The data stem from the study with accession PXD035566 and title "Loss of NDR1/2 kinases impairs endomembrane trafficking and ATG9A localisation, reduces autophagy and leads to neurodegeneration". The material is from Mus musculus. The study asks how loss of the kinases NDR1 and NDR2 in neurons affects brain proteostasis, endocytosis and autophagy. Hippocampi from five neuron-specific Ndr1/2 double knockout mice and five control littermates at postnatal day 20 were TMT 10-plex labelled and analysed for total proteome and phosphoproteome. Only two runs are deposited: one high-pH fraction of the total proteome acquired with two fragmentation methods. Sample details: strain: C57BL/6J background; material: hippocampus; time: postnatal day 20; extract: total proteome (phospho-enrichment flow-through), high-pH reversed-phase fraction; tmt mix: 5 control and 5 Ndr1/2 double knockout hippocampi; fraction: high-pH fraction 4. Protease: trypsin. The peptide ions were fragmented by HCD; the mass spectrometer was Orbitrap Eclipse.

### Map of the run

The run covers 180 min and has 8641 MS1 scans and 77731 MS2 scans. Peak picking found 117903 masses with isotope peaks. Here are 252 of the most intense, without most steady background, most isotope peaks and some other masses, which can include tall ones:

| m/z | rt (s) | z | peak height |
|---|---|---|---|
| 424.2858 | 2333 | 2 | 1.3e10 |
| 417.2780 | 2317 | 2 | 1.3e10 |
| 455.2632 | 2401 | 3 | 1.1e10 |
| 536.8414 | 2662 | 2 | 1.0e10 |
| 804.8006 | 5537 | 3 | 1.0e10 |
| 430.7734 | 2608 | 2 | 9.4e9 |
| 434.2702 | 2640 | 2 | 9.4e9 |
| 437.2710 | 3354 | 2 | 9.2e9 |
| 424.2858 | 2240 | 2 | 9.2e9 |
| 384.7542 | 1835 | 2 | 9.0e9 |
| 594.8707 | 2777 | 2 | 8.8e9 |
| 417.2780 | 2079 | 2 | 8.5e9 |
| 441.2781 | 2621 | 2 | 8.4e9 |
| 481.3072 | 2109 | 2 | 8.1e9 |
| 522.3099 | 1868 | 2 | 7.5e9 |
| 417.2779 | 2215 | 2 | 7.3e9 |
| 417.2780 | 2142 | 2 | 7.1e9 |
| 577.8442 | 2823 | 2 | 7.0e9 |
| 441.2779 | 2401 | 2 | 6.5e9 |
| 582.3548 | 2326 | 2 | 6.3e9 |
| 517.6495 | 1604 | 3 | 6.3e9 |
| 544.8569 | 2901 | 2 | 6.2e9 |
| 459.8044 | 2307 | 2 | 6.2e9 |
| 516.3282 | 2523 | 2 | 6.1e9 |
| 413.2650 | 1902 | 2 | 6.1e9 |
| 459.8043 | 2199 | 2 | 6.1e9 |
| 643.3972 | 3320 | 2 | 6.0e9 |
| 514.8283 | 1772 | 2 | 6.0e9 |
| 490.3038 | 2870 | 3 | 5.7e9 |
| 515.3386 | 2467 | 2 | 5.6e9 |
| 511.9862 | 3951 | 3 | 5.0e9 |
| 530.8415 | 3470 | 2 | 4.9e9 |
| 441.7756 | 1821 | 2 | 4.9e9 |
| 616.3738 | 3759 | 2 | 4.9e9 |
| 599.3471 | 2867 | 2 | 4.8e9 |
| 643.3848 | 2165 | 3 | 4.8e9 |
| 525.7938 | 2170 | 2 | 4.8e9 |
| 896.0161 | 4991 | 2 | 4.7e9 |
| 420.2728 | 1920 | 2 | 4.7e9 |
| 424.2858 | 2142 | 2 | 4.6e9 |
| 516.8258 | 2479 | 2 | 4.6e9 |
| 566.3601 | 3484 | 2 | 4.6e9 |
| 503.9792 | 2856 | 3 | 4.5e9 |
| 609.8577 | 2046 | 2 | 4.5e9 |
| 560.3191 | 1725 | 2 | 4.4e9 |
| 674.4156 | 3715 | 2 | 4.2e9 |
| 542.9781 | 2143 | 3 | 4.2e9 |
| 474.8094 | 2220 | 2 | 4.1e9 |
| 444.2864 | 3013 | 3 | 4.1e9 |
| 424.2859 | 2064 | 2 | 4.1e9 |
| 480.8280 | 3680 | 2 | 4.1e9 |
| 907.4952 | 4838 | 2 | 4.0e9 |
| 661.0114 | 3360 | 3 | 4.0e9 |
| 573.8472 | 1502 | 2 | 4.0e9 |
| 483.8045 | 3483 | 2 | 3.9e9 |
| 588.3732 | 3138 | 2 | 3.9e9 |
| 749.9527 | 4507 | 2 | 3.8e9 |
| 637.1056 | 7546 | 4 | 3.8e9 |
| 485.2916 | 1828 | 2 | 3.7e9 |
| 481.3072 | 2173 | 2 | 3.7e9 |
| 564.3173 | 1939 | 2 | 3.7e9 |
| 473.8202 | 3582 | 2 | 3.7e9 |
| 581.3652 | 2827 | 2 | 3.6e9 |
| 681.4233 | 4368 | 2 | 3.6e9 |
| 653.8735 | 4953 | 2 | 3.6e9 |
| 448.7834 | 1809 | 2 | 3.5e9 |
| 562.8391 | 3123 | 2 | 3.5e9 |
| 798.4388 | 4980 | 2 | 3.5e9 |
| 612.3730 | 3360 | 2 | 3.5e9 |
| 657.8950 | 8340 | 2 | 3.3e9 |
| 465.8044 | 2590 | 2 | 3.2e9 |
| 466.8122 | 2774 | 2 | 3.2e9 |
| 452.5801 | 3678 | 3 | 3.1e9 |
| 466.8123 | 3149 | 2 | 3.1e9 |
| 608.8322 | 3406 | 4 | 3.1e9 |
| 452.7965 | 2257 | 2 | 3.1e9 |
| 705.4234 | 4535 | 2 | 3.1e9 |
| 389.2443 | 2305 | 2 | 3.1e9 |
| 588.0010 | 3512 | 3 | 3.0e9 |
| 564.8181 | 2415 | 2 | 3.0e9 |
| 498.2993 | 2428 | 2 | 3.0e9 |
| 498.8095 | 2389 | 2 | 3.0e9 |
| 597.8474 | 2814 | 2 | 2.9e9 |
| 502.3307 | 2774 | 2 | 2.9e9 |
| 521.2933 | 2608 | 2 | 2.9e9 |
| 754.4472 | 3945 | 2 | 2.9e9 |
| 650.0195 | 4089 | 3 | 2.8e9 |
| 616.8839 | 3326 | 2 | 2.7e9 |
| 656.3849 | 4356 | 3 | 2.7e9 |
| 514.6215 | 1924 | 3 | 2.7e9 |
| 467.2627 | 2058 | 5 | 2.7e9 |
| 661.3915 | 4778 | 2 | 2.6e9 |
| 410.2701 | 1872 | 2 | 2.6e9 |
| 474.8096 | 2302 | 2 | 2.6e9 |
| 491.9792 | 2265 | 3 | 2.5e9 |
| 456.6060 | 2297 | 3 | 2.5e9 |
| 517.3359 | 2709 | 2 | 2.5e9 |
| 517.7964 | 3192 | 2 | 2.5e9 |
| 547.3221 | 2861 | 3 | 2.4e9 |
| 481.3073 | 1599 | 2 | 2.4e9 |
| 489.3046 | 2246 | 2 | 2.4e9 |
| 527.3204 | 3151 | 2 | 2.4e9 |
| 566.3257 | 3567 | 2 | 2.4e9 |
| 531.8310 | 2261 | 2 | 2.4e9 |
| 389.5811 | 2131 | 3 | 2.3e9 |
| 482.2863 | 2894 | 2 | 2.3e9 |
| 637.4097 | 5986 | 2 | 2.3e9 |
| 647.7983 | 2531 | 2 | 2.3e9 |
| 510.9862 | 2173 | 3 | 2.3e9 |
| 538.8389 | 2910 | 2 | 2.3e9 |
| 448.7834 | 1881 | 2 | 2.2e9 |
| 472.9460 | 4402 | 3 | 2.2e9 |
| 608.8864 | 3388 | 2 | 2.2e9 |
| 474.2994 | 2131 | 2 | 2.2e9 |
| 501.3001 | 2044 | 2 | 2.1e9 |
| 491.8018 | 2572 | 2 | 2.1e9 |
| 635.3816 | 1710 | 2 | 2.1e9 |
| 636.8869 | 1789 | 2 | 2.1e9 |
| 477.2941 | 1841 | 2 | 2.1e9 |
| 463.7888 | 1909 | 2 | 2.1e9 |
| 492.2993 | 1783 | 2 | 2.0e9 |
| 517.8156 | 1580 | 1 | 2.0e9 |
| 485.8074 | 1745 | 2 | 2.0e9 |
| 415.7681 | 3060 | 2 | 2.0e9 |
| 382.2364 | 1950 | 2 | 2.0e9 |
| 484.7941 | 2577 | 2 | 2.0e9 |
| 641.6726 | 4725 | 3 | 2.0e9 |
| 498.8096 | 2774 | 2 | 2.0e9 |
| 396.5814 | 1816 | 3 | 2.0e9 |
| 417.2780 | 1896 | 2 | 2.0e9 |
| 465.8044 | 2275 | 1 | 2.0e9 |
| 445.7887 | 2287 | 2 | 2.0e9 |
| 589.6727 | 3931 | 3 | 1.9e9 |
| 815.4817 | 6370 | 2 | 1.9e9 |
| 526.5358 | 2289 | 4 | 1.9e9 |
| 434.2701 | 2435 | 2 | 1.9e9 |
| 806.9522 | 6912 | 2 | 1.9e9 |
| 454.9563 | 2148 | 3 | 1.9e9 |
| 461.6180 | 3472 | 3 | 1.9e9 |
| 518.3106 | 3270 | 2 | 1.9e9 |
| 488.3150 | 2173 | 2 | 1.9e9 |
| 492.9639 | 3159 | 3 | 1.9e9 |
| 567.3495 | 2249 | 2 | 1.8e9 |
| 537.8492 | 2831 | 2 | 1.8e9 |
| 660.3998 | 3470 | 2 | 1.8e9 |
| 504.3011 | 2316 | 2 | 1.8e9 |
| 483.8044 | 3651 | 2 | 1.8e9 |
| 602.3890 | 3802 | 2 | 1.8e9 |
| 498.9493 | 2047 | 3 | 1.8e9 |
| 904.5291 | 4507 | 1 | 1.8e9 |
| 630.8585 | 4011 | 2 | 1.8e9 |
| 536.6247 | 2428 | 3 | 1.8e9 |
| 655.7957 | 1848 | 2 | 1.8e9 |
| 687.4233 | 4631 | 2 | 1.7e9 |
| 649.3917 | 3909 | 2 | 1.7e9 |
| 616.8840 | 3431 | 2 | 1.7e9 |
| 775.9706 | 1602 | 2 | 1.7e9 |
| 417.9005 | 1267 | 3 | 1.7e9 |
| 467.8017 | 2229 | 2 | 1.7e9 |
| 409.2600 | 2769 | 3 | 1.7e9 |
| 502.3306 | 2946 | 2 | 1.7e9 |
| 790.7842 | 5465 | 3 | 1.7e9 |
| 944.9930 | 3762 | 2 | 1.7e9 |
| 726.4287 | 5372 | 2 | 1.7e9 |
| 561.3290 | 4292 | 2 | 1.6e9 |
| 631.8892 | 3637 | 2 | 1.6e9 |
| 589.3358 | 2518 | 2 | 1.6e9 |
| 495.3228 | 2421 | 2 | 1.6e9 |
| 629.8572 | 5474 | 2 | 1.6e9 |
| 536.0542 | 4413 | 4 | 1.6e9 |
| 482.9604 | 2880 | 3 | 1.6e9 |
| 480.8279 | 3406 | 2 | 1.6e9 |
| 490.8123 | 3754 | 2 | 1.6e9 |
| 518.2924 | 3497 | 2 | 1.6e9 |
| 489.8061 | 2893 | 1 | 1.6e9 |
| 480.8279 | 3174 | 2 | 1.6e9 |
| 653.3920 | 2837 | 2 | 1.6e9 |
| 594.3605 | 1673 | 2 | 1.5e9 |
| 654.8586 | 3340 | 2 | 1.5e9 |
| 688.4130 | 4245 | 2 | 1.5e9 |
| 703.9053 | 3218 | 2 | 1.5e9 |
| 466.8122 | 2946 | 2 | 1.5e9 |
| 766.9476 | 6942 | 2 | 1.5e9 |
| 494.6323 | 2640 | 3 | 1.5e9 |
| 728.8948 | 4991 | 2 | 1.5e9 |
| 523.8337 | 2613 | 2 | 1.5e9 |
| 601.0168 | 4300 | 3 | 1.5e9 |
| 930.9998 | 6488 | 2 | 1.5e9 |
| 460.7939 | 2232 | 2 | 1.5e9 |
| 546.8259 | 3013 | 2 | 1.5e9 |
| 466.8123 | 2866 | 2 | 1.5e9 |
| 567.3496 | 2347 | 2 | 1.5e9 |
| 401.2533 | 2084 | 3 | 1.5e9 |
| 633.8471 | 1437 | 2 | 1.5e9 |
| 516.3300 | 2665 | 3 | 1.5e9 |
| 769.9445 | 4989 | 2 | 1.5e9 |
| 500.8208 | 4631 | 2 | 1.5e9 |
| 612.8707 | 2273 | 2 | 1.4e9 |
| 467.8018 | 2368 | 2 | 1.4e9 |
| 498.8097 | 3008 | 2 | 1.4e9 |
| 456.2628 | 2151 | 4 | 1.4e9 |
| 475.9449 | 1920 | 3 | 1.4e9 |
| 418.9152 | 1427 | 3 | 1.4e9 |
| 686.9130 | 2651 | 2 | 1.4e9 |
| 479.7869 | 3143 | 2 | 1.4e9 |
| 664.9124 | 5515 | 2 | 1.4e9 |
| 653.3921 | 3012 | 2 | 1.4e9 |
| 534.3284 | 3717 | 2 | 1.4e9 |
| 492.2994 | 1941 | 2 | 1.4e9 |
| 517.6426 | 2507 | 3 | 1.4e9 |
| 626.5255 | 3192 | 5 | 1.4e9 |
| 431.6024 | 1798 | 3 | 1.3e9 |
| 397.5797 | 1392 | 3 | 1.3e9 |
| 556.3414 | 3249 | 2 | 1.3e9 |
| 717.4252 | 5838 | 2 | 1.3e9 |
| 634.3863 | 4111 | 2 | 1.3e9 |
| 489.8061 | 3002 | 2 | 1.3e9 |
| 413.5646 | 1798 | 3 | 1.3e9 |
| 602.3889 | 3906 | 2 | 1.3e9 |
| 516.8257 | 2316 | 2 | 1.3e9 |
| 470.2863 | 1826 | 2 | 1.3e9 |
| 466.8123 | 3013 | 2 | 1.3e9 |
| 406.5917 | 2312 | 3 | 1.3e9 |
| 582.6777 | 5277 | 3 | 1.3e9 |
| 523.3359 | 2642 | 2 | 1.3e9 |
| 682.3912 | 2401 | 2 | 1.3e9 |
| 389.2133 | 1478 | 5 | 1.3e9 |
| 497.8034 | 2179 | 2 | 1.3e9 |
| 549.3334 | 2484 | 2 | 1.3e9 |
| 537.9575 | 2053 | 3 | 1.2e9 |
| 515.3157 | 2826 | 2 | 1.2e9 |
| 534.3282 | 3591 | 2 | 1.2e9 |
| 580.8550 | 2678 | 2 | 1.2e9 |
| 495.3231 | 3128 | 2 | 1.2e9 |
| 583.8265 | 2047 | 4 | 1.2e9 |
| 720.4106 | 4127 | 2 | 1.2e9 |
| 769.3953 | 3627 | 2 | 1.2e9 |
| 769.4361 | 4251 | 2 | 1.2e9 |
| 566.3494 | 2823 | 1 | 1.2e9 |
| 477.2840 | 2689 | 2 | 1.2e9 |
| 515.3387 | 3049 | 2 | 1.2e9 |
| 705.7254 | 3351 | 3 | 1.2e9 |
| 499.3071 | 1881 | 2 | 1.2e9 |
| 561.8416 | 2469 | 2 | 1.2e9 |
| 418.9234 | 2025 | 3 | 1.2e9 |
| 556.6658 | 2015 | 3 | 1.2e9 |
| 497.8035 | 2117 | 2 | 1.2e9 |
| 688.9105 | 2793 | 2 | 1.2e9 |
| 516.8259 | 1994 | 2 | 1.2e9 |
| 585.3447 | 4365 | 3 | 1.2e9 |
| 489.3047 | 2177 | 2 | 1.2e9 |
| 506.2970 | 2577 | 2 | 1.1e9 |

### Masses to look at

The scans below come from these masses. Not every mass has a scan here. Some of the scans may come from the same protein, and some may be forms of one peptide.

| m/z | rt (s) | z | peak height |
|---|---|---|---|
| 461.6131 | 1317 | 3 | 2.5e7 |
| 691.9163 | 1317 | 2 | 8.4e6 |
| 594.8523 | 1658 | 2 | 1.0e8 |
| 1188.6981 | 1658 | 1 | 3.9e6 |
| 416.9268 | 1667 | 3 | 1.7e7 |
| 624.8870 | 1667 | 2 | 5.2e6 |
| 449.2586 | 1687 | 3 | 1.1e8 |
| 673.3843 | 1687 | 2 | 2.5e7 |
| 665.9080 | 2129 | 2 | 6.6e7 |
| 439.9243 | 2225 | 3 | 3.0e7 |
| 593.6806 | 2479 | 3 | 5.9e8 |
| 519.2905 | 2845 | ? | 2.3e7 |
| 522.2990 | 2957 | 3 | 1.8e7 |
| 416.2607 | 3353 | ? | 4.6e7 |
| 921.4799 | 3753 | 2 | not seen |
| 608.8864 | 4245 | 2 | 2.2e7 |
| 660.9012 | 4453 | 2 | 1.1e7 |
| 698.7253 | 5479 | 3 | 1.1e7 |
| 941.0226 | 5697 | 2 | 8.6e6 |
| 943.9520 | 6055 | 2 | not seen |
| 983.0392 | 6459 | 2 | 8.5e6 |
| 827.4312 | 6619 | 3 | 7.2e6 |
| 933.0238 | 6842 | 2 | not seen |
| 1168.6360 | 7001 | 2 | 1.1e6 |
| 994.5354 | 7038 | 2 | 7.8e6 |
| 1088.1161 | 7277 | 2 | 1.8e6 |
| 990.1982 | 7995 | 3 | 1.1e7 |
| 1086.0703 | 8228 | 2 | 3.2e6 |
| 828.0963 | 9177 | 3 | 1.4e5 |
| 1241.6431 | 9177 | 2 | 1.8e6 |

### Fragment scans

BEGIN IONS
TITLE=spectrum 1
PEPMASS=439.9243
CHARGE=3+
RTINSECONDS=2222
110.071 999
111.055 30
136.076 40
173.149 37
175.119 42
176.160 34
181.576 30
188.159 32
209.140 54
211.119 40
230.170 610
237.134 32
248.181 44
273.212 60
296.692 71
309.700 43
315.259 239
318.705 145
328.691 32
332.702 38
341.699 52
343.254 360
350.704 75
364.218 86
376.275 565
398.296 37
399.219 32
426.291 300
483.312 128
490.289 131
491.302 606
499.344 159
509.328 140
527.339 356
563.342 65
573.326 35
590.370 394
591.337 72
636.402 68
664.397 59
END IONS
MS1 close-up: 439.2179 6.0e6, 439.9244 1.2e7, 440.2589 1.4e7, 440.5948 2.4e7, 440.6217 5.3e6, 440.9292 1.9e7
Peptide: (tmt)-LM(ox)THVDK(tmt)
P(correct): 0.99
Protein: AP-3 complex subunit delta-1 (Ap3d1, O54774)
Ion assignments:
110.071	H immonium
209.140	int(HV-CO)
230.170	whole tag
237.134	int(HV)
315.259	a1
343.254	b1
364.218	y4++
376.275	y1
426.291	b2-CH4SO
490.289	b2
491.302	y2
527.339	b3-CH4SO
563.342	a3
573.326	b3-H2O
590.370	y3
591.337	b3
664.397	b4-CH4SO

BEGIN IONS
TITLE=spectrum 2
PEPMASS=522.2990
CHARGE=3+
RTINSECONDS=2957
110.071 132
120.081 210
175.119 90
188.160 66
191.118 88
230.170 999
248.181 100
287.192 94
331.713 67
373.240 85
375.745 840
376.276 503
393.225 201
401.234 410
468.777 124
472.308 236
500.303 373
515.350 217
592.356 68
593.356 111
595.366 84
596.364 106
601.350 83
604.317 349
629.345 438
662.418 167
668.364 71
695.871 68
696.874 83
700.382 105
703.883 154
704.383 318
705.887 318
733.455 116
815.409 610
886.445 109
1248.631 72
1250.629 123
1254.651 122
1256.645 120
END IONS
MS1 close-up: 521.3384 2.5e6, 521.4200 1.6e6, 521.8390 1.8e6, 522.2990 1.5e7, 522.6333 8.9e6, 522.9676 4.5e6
Peptide: (tmt)-GNVEADAFRK(tmt)
P(correct): 0.99
Protein: F-box only protein 22 (Fbxo22, Q78JE5)
Ion assignments:
120.081	F immonium
230.170	whole tag
287.192	b1
331.713	y3-NH3++
373.240	a2
375.745	y4++
376.276	y1
401.234	b2
468.777	y6++
472.308	a3
500.303	b3
515.350	y2-NH3
601.350	a4
629.345	b4
662.418	y3-NH3
700.382	b5
733.455	y4-NH3
815.409	b6
886.445	b7

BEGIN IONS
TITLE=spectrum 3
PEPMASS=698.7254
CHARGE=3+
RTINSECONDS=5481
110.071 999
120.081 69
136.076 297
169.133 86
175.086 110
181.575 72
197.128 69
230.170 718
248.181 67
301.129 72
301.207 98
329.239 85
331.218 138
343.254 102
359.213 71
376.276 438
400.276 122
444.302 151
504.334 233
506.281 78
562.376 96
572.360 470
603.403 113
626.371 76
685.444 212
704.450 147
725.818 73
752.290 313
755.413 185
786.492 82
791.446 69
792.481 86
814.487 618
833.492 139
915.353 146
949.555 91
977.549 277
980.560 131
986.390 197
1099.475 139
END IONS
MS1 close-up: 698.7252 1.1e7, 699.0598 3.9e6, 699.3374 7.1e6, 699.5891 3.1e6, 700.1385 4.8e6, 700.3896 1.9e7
Peptide: (tmt)-TLQIEYHFETVQK(tmt)
P(correct): 0.99
Protein: Copine-1 (Cpne1, Q8C166)
Ion assignments:
110.071	H immonium
120.081	F immonium
136.076	Y immonium
230.170	whole tag
301.129	int(YH)
331.218	b1
376.276	y1
444.302	b2
504.334	y2
572.360	b3
603.403	y3
685.444	b4
704.450	y4
786.492	a5
814.487	b5
833.492	y5
949.555	a6
977.549	b6
980.560	y6

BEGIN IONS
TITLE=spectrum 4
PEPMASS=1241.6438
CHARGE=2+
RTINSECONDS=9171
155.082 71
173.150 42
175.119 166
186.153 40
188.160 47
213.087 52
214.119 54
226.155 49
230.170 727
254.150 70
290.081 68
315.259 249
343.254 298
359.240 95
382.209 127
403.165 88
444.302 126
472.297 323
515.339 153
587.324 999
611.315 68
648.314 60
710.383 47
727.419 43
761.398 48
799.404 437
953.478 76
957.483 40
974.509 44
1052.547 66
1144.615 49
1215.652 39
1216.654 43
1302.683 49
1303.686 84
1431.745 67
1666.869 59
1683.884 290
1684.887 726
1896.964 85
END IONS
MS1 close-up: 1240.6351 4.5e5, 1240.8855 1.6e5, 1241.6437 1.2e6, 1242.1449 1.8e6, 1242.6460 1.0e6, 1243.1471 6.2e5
Peptide: (tmt)-LEDPDPGVQSAAVNVIC(cam)ELAR
P(correct): 0.99
Protein: AP-3 complex subunit delta-1 (Ap3d1, O54774)
Ion assignments:
155.082	int(PG)
175.119	y1
213.087	int(DP)
214.119	int(VN)
230.170	whole tag
254.150	int(PGV)
290.081	int(C(cam)E)
315.259	a1
343.254	b1
359.240	y3
382.209	int(PGVQ)
403.165	int(IC(cam)E)
444.302	a2
472.297	b2
587.324	b3
648.314	y5
761.398	y6
799.404	b5
953.478	b7
957.483	y8-NH3
974.509	y8
1052.547	b8
1144.615	y10
1215.652	y11
1216.654	y11 isotope
1302.683	y12
1666.869	y16-NH3
1683.884	y16

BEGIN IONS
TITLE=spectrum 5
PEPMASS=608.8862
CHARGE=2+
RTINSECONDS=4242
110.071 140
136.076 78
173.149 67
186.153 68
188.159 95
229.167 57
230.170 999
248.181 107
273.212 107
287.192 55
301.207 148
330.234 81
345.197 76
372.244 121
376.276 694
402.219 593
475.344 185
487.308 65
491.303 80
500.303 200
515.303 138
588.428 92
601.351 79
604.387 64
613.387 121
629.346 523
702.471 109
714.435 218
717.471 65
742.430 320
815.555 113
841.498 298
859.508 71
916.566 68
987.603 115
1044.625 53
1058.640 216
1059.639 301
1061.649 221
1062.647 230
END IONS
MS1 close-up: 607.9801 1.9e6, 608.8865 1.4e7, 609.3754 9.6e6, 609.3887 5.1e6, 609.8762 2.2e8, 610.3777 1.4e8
Peptide: (tmt)-GDINLVK(tmt)
P(correct): 0.90
Protein: Bone morphogenetic protein receptor type-2 (Bmpr2, O35607)
Ion assignments:
230.170	whole tag
287.192	b1
376.276	y1
402.219	b2
475.344	y2
487.308	a3
515.303	b3
588.428	y3
601.351	a4
629.346	b4
702.471	y4
714.435	a5
742.430	b5
815.555	y5
841.498	b6

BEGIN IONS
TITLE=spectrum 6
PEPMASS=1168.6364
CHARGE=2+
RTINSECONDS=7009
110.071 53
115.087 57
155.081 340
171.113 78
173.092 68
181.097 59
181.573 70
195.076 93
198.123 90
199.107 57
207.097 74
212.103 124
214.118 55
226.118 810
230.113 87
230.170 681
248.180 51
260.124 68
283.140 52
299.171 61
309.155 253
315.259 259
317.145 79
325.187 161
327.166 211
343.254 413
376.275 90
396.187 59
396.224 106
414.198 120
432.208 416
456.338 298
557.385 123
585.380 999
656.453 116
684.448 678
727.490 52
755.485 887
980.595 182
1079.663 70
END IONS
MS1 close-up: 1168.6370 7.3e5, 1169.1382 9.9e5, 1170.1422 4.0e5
Peptide: (tmt)-IIEVAPQVATQNVNPTPGATS
P(correct): 0.90
Protein: Selenide, water dikinase 1 (Sephs1, Q8BH69)
Ion assignments:
155.081	int(PG)
171.113	int(VA)
173.092	int(AT)
181.097	int(PT-H2O)
198.123	int(PQ-CO)
199.107	int(PT)
207.097	y2
212.103	int(NP)
214.118	int(NV)
226.118	int(PQ)
230.113	int(TQ)
230.170	whole tag
260.124	y3-H2O
299.171	int(QVA)
315.259	a1
317.145	y4-H2O
325.187	int(PQV)
327.166	int(TPGA)
343.254	b1
396.224	int(VAPQ)
414.198	y5-H2O
432.208	y5
456.338	b2
557.385	a3
585.380	b3
656.453	a4
684.448	b4
727.490	a5
755.485	b5
980.595	b7
1079.663	b8

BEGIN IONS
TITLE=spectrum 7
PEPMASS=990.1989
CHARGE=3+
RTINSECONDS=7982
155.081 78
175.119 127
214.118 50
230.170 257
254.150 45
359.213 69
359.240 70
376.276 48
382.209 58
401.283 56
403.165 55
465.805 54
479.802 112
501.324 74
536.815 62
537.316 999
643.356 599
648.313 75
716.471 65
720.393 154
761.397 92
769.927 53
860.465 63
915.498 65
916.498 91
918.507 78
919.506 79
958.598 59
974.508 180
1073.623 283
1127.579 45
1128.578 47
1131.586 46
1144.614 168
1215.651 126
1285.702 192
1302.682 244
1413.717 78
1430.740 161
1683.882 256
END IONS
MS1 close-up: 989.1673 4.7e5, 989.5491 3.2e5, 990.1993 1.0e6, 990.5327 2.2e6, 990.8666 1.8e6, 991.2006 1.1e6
Relative to scan 4, this peptide measures about 486.30 Da heavier. Recurring here: that scan's y3, y5, y6, y8, y10, y11, y12 and y16. Shifted by that mass: scan 4's b2 to 958.598 (b4 here), b3 to 1073.623 (b5 here), b5 to 1285.702 (b7 here).
Peptide: (tmt)-EK(tmt)LEDPDPGVQSAAVNVIC(cam)ELAR
P(correct): 0.99
Protein: AP-3 complex subunit delta-1 (Ap3d1, O54774)
Ion assignments:
155.081	int(PG)
175.119	y1
214.118	int(VN)
230.170	whole tag
254.150	int(PGV)
359.213	b1
359.240	y3
382.209	int(PGVQ)
403.165	int(IC(cam)E)
479.802	b4++
537.316	b5++
643.356	b7++
648.313	y5
716.471	b2
720.393	b9++
761.397	y6
769.927	b10++
860.465	y7
958.598	b4
974.508	y8
1073.623	b5
1127.579	y10-NH3
1128.578	y10-NH3 isotope
1144.614	y10
1215.651	y11
1285.702	b7
1302.682	y12
1413.717	y13-NH3
1430.740	y13
1683.882	y16

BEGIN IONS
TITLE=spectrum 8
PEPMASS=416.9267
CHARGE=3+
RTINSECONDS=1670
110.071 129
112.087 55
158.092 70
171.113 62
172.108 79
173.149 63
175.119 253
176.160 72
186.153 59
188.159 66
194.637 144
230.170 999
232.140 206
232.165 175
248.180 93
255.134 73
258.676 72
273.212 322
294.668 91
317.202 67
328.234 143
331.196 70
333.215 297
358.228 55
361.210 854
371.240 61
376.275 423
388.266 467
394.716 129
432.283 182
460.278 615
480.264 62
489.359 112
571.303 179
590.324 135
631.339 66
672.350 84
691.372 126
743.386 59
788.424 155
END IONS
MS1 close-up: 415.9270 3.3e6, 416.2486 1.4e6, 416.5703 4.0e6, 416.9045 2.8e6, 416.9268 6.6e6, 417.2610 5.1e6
Peptide: (tmt)-SRDTAIK(tmt)
P(correct): 0.90
Protein: Transcription elongation factor SPT4-A (Supt4h1a, P63271) (or a close relative)
Ion assignments:
112.087	R-NH3 immonium
230.170	whole tag
294.668	b3++
317.202	b1
376.275	y1
489.359	y2
571.303	b3-NH3
672.350	b4-NH3
743.386	b5-NH3

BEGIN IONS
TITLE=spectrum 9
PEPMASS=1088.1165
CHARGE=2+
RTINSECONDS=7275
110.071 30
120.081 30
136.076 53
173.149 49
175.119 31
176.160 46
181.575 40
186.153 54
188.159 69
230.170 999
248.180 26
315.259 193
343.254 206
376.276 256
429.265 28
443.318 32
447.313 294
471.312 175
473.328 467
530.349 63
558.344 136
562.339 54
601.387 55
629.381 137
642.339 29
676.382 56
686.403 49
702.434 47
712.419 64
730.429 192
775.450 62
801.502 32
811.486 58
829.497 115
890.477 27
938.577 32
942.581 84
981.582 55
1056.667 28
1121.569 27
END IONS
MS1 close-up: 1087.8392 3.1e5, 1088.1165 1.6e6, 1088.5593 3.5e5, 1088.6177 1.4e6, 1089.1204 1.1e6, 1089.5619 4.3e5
Peptide: (tmt)-IQSATVLLTEDVNDAK(tmt)
P(correct): 0.99
Protein: F-box only protein 22 (Fbxo22, Q78JE5)
Ion assignments:
230.170	whole tag
315.259	a1
343.254	b1
376.276	y1
443.318	a2
447.313	y2
471.312	b2
530.349	a3
558.344	b3
562.339	y3
601.387	a4
629.381	b4
676.382	y4
702.434	a5
712.419	b5-H2O
730.429	b5
775.450	y5
801.502	a6
811.486	b6-H2O
829.497	b6
890.477	y6
942.581	b7

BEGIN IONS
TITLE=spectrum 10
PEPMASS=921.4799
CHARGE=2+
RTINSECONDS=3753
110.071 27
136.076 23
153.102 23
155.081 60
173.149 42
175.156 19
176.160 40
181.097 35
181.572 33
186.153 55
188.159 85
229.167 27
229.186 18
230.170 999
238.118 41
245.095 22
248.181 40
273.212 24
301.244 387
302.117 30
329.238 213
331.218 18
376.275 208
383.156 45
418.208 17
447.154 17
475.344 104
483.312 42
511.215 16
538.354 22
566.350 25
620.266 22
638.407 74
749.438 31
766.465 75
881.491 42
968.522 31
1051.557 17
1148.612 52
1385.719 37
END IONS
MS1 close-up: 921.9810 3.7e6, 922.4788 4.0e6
Peptide: (tmt)-VPGM(ox)PM(ox)SDQYVK(tmt)
P(correct): 0.99
Protein: AP-3 complex subunit delta-1 (Ap3d1, O54774)
Ion assignments:
136.076	Y immonium
230.170	whole tag
301.244	a1
302.117	int(PGM(ox))
329.238	b1
376.275	y1
447.154	int(PM(ox)SD)
475.344	y2
483.312	b3
566.350	b4-CH4SO
638.407	y3
749.438	y4-NH3
766.465	y4
881.491	y5
968.522	y6
1051.557	y7-CH4SO
1148.612	y8-CH4SO

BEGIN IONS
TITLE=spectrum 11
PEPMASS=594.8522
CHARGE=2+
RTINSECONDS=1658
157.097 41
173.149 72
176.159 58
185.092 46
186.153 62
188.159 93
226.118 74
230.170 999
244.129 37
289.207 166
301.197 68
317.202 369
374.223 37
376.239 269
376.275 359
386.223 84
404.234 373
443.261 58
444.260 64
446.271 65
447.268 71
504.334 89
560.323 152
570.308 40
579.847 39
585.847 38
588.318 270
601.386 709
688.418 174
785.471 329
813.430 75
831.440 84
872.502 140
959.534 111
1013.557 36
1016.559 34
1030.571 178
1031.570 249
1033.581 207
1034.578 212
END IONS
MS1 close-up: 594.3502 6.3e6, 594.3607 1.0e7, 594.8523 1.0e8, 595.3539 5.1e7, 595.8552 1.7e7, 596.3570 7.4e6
Peptide: (tmt)-SSPSPQK(tmt)
P(correct): 0.99
Protein: AP-3 complex subunit delta-1 (Ap3d1, O54774)
Ion assignments:
157.097	int(SP-CO)
185.092	int(SP)
226.118	int(PQ)
230.170	whole tag
289.207	a1
317.202	b1
376.239	a2
376.275	y1
386.223	b2-H2O
404.234	b2
504.334	y2
560.323	a4
570.308	b4-H2O
585.847	prec-H2O++
588.318	b4
601.386	y3
688.418	y4
785.471	y5
813.430	b6
872.502	y6

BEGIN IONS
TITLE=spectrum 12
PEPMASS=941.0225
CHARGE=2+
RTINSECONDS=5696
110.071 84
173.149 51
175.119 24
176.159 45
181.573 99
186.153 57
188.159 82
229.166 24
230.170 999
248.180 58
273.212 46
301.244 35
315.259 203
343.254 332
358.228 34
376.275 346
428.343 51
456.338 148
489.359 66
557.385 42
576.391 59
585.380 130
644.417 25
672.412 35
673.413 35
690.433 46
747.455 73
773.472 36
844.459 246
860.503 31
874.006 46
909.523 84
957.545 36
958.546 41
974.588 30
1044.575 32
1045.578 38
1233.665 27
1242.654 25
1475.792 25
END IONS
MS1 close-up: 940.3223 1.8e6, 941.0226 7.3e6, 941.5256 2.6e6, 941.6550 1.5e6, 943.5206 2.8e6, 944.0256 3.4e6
Peptide: (tmt)-LLESGDLSM(ox)NSIK(tmt)
P(correct): 0.99
Protein: AP-3 complex subunit delta-1 (Ap3d1, O54774)
Ion assignments:
230.170	whole tag
315.259	a1
343.254	b1
376.275	y1
428.343	a2
456.338	b2
489.359	y2
557.385	a3
576.391	y3
585.380	b3
644.417	a4
672.412	b4
673.413	y4-NH3
690.433	y4
773.472	y5-CH4SO
844.459	b6
860.503	y6-CH4SO
957.545	b7
958.546	b7 isotope
1044.575	b8
1045.578	b8 isotope

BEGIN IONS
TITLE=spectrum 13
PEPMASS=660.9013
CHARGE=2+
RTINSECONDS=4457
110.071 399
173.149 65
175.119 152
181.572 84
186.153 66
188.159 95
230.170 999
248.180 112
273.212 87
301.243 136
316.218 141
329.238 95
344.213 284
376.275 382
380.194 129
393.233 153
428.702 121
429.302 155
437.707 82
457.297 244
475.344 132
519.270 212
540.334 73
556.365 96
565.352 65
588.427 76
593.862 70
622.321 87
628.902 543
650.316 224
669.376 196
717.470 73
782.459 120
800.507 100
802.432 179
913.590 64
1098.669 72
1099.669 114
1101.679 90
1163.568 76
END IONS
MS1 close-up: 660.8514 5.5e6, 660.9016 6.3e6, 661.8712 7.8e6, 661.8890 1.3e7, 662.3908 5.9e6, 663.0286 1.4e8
Peptide: (tmt)-NLM(ox)EIVK(tmt)
P(correct): 0.99
Protein: AP-3 complex subunit delta-1 (Ap3d1, O54774)
Ion assignments:
230.170	whole tag
316.218	a1
344.213	b1
376.275	y1
429.302	a2
457.297	b2
475.344	y2
540.334	b3-CH4SO
588.427	y3
628.902	prec-CH4SO++
669.376	b4-CH4SO
717.470	y4
782.459	b5-CH4SO
800.507	y5-CH4SO
913.590	y6-CH4SO

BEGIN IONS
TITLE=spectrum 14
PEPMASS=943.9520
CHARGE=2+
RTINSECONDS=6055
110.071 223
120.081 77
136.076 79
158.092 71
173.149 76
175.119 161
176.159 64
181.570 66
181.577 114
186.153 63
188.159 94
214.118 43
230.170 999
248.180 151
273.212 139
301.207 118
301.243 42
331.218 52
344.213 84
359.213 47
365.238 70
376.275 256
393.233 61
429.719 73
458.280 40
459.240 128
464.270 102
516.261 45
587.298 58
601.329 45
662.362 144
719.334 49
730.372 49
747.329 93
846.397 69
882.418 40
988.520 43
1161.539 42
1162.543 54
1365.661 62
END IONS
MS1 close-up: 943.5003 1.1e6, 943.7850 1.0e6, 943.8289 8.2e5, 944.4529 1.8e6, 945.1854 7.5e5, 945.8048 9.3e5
Peptide: (tmt)-NDGAC(cam)VISDFGLSM(ox)R
P(correct): 0.99
Protein: Bone morphogenetic protein receptor type-2 (Bmpr2, O35607)
Ion assignments:
120.081	F immonium
158.092	y1-NH3
175.119	y1
230.170	whole tag
344.213	b1
459.240	b2
516.261	b3
587.298	b4
662.362	y6-CH4SO
719.334	a5
747.329	b5
846.397	b6
1161.539	b9
1162.543	b9 isotope

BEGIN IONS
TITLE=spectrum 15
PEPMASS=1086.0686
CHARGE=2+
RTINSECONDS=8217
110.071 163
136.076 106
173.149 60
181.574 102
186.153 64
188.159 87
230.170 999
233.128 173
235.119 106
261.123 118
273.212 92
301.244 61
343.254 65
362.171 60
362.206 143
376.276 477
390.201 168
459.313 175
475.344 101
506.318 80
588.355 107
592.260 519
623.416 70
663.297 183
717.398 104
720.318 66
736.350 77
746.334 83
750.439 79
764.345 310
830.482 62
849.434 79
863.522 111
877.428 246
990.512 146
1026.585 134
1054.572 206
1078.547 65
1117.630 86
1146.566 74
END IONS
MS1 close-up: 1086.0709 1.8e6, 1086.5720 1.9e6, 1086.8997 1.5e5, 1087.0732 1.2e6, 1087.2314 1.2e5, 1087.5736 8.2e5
Peptide: (tmt)-C(cam)SDATLLSSLLEEM(ox)K(tmt)
P(correct): 0.99
Protein: AP-3 complex subunit delta-1 (Ap3d1, O54774)
Ion assignments:
230.170	whole tag
362.206	a1
376.276	y1
390.201	b1
459.313	y2-CH4SO
588.355	y3-CH4SO
592.260	b3
663.297	b4
717.398	y4-CH4SO
736.350	a5
746.334	b5-H2O
764.345	b5
830.482	y5-CH4SO
849.434	a6
877.428	b6
990.512	b7
1117.630	y8-CH4SO
1146.566	b9-H2O

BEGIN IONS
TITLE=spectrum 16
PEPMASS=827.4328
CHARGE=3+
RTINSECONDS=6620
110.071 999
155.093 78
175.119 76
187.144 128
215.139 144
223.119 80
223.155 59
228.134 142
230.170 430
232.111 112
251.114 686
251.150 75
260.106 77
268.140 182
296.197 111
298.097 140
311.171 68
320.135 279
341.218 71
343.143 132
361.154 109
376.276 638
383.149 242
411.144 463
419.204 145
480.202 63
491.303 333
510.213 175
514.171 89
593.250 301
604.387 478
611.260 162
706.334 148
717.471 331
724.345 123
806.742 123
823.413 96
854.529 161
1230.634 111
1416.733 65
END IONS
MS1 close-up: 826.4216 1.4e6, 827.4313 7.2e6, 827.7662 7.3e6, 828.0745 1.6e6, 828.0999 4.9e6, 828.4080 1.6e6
Peptide: (ac)-AHC(cam)VTLVQLSVSC(cam)EHLIDK(tmt)
P(correct): 0.99
Protein: Copine-1 (Cpne1, Q8C166)
Ion assignments:
110.071	H immonium
187.144	int(TL-CO)
215.139	int(TL)
223.119	a2
223.155	int(HL-CO)
228.134	int(VQ)
230.170	whole tag
232.111	int(C(cam)V-CO)
251.114	b2
251.150	int(HL)
260.106	int(C(cam)V)
298.097	int(HC(cam))
341.218	int(LVQ)
343.143	int(C(cam)VT-H2O)
361.154	int(C(cam)VT)
376.276	y1
383.149	a3
411.144	b3
491.303	y2
510.213	b4
514.171	int(SC(cam)EH)
593.250	b5-H2O
604.387	y3
611.260	b5
706.334	b6-H2O
717.471	y4
724.345	b6
823.413	b7
854.529	y5
1230.634	y8
1416.733	y10

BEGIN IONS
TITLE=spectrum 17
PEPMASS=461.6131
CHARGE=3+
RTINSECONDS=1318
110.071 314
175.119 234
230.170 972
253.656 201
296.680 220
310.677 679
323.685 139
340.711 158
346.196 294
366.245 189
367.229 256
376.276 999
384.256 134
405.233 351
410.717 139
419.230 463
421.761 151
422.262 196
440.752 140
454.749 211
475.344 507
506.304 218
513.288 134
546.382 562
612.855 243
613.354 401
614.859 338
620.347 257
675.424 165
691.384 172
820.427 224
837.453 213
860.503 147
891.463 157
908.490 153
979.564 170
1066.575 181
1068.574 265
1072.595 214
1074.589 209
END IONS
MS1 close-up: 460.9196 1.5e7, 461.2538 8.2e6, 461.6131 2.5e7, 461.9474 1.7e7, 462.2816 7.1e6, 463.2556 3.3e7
Peptide: (tmt)-HRNAEAVK(tmt)
P(correct): 0.99
Protein: AP-3 complex subunit delta-1 (Ap3d1, O54774)
Ion assignments:
110.071	H immonium
230.170	whole tag
253.656	b2-NH3++
310.677	b3-NH3++
346.196	b4-NH3++
367.229	b1
376.276	y1
410.717	b5-NH3++
419.230	b5++
454.749	b6++
475.344	y2
506.304	b2-NH3
546.382	y3
620.347	b3-NH3
675.424	y4
691.384	b4-NH3
820.427	b5-NH3
837.453	b5
860.503	y6
891.463	b6-NH3
908.490	b6

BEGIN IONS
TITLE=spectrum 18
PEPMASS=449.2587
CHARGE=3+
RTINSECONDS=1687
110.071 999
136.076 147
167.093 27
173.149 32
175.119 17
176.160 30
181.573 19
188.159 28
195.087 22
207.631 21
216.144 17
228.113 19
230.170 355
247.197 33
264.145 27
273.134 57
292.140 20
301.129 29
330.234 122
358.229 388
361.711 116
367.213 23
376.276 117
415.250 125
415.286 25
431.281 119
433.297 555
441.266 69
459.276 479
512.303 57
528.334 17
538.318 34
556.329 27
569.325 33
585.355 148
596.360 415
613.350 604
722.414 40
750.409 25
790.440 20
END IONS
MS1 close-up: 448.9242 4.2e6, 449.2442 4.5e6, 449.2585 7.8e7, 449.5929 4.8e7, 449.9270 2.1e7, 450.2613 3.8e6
Peptide: (tmt)-QTPGHYGK(tmt)
P(correct): 0.99
Protein: Isoform 2 of Protein shisa-6 (Shisa6, Q3UH99-2)
Ion assignments:
110.071	H immonium
136.076	Y immonium
167.093	int(GH-CO)
195.087	int(GH)
230.170	whole tag
273.134	int(HY-CO)
292.140	int(PGH)
301.129	int(HY)
330.234	a1
358.229	b1
367.213	y4++
376.276	y1
415.286	y2-H2O
431.281	a2
433.297	y2
441.266	b2-H2O
459.276	b2
528.334	a3
538.318	b3-H2O
556.329	b3
585.355	a4
596.360	y3
613.350	b4
722.414	a5
750.409	b5
790.440	y5

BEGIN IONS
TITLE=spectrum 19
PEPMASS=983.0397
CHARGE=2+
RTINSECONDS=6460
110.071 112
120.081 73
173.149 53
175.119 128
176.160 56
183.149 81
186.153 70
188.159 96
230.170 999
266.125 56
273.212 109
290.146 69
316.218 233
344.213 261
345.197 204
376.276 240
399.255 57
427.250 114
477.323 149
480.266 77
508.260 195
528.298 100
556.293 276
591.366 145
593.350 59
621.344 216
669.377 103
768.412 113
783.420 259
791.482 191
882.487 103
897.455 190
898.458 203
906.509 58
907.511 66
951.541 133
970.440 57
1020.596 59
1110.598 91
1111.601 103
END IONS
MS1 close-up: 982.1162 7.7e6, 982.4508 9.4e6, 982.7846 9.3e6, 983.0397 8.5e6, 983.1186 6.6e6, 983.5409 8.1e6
Peptide: (tmt)-NM(ox)ELNVLDSLNTK(tmt)
P(correct): 0.99
Protein: AP-3 complex subunit delta-1 (Ap3d1, O54774)
Ion assignments:
230.170	whole tag
316.218	a1
344.213	b1
376.276	y1
427.250	b2-CH4SO
477.323	y2
556.293	b3-CH4SO
591.366	y3
669.377	b4-CH4SO
783.420	b5-CH4SO
791.482	y5
882.487	b6-CH4SO
906.509	y6
907.511	y6 isotope
1110.598	b8-CH4SO
1111.601	b8-CH4SO isotope

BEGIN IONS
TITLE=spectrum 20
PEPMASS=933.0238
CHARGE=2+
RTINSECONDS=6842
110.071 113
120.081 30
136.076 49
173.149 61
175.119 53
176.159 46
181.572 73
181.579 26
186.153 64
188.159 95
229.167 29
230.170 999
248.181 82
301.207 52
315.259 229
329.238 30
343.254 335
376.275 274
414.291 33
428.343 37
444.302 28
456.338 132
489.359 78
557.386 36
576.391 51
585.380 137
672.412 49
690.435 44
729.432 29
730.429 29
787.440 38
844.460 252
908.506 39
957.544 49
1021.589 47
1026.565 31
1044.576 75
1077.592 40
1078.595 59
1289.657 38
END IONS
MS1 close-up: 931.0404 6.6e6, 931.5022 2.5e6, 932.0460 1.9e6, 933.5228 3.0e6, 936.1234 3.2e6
Compared with scan 12, the neutral mass is about 16.00 Da lighter. Recurring here: that scan's b4, b6, b7, b8, y1, y2, y3 and y4.
Peptide: (tmt)-LLESGDLSMNSIK(tmt)
P(correct): 0.99
Protein: AP-3 complex subunit delta-1 (Ap3d1, O54774)
Ion assignments:
230.170	whole tag
315.259	a1
343.254	b1
376.275	y1
428.343	a2
456.338	b2
489.359	y2
557.386	a3
576.391	y3
585.380	b3
672.412	b4
690.435	y4
729.432	b5
844.460	b6
908.506	y6
957.544	b7
1021.589	y7
1026.565	b8-H2O
1044.576	b8
1289.657	b10

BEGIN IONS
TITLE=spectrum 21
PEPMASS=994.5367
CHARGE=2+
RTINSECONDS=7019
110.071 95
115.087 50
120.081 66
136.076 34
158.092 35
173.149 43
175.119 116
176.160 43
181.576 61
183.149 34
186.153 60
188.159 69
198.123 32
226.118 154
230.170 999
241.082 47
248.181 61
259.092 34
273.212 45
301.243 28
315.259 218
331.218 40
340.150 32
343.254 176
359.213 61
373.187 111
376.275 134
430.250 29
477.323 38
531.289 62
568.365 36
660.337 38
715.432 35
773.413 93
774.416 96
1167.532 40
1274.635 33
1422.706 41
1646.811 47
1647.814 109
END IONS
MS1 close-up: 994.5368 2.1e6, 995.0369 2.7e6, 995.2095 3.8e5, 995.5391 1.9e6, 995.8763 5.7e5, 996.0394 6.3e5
Peptide: (tmt)-LPQFVQSADLEVQER
P(correct): 0.99
Protein: AP-3 complex subunit delta-1 (Ap3d1, O54774)
Ion assignments:
120.081	F immonium
158.092	y1-NH3
175.119	y1
230.170	whole tag
315.259	a1
343.254	b1
373.187	int(PQF)
531.289	y4
568.365	b3
660.337	y5
715.432	b4
773.413	y6

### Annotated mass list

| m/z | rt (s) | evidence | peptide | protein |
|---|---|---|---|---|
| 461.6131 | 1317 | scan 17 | (tmt)-HRNAEAVK(tmt) | Ap3d1 |
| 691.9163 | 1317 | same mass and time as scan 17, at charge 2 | (tmt)-HRNAEAVK(tmt) | Ap3d1 |
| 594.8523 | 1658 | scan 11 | (tmt)-SSPSPQK(tmt) | Ap3d1 |
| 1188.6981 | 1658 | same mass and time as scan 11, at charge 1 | (tmt)-SSPSPQK(tmt) | Ap3d1 |
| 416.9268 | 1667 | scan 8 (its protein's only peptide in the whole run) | (tmt)-SRDTAIK(tmt) | Supt4h1a (or a close relative) (rests on one peptide) |
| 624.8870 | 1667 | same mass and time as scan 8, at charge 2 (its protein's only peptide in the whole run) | (tmt)-SRDTAIK(tmt) | Supt4h1a (or a close relative) (rests on one peptide) |
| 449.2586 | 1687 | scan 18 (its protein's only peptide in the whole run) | (tmt)-QTPGHYGK(tmt) | Shisa6 (rests on one peptide) |
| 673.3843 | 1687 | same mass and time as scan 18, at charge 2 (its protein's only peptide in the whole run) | (tmt)-QTPGHYGK(tmt) | Shisa6 (rests on one peptide) |
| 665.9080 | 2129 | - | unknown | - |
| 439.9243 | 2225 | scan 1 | (tmt)-LM(ox)THVDK(tmt) | Ap3d1 |
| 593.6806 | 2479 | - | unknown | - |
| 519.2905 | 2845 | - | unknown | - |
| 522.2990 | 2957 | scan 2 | (tmt)-GNVEADAFRK(tmt) | Fbxo22 |
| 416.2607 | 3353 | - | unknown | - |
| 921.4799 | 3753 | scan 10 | (tmt)-VPGM(ox)PM(ox)SDQYVK(tmt) | Ap3d1 |
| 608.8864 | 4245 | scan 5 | (tmt)-GDINLVK(tmt) | Bmpr2 |
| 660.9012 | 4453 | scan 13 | (tmt)-NLM(ox)EIVK(tmt) | Ap3d1 |
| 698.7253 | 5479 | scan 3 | (tmt)-TLQIEYHFETVQK(tmt) | Cpne1 |
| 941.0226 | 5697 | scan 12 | (tmt)-LLESGDLSM(ox)NSIK(tmt) | Ap3d1 |
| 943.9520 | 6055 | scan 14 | (tmt)-NDGAC(cam)VISDFGLSM(ox)R | Bmpr2 |
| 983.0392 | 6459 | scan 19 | (tmt)-NM(ox)ELNVLDSLNTK(tmt) | Ap3d1 |
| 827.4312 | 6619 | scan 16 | (ac)-AHC(cam)VTLVQLSVSC(cam)EHLIDK(tmt) | Cpne1 |
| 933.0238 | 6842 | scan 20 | (tmt)-LLESGDLSMNSIK(tmt) | Ap3d1 |
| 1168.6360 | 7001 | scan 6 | (tmt)-IIEVAPQVATQNVNPTPGATS | Sephs1 |
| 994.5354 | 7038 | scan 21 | (tmt)-LPQFVQSADLEVQER | Ap3d1 |
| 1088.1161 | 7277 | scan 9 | (tmt)-IQSATVLLTEDVNDAK(tmt) | Fbxo22 |
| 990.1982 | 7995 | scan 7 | (tmt)-EK(tmt)LEDPDPGVQSAAVNVIC(cam)ELAR | Ap3d1 |
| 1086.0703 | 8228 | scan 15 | (tmt)-C(cam)SDATLLSSLLEEM(ox)K(tmt) | Ap3d1 |
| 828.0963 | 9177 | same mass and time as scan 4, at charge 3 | (tmt)-LEDPDPGVQSAAVNVIC(cam)ELAR | Ap3d1 |
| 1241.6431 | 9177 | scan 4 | (tmt)-LEDPDPGVQSAAVNVIC(cam)ELAR | Ap3d1 |

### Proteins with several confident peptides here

- Scans 1, 4, 7, 10, 11, 12, 13, 15, 17, 19, 20 and 21: 11 peptides of AP-3 complex subunit delta-1 (Ap3d1, O54774). These scans cover residues 190-212, 372-378, 380-386, 557-571, 685-691, 715-726, 817-824, 1009-1021, 1107-1119 and 1179-1193 of its 1199 residues.
- Scans 2 and 9: 2 peptides of F-box only protein 22 (Fbxo22, Q78JE5). These scans cover residues 284-299 and 337-346 of its 402 residues.
- Scans 3 and 16: 2 peptides of Copine-1 (Cpne1, Q8C166). These scans cover residues 2-20 and 60-72 of its 536 residues.
- Scans 5 and 14: 2 peptides of Bone morphogenetic protein receptor type-2 (Bmpr2, O35607). These scans cover residues 75-81 and 343-357 of its 1038 residues.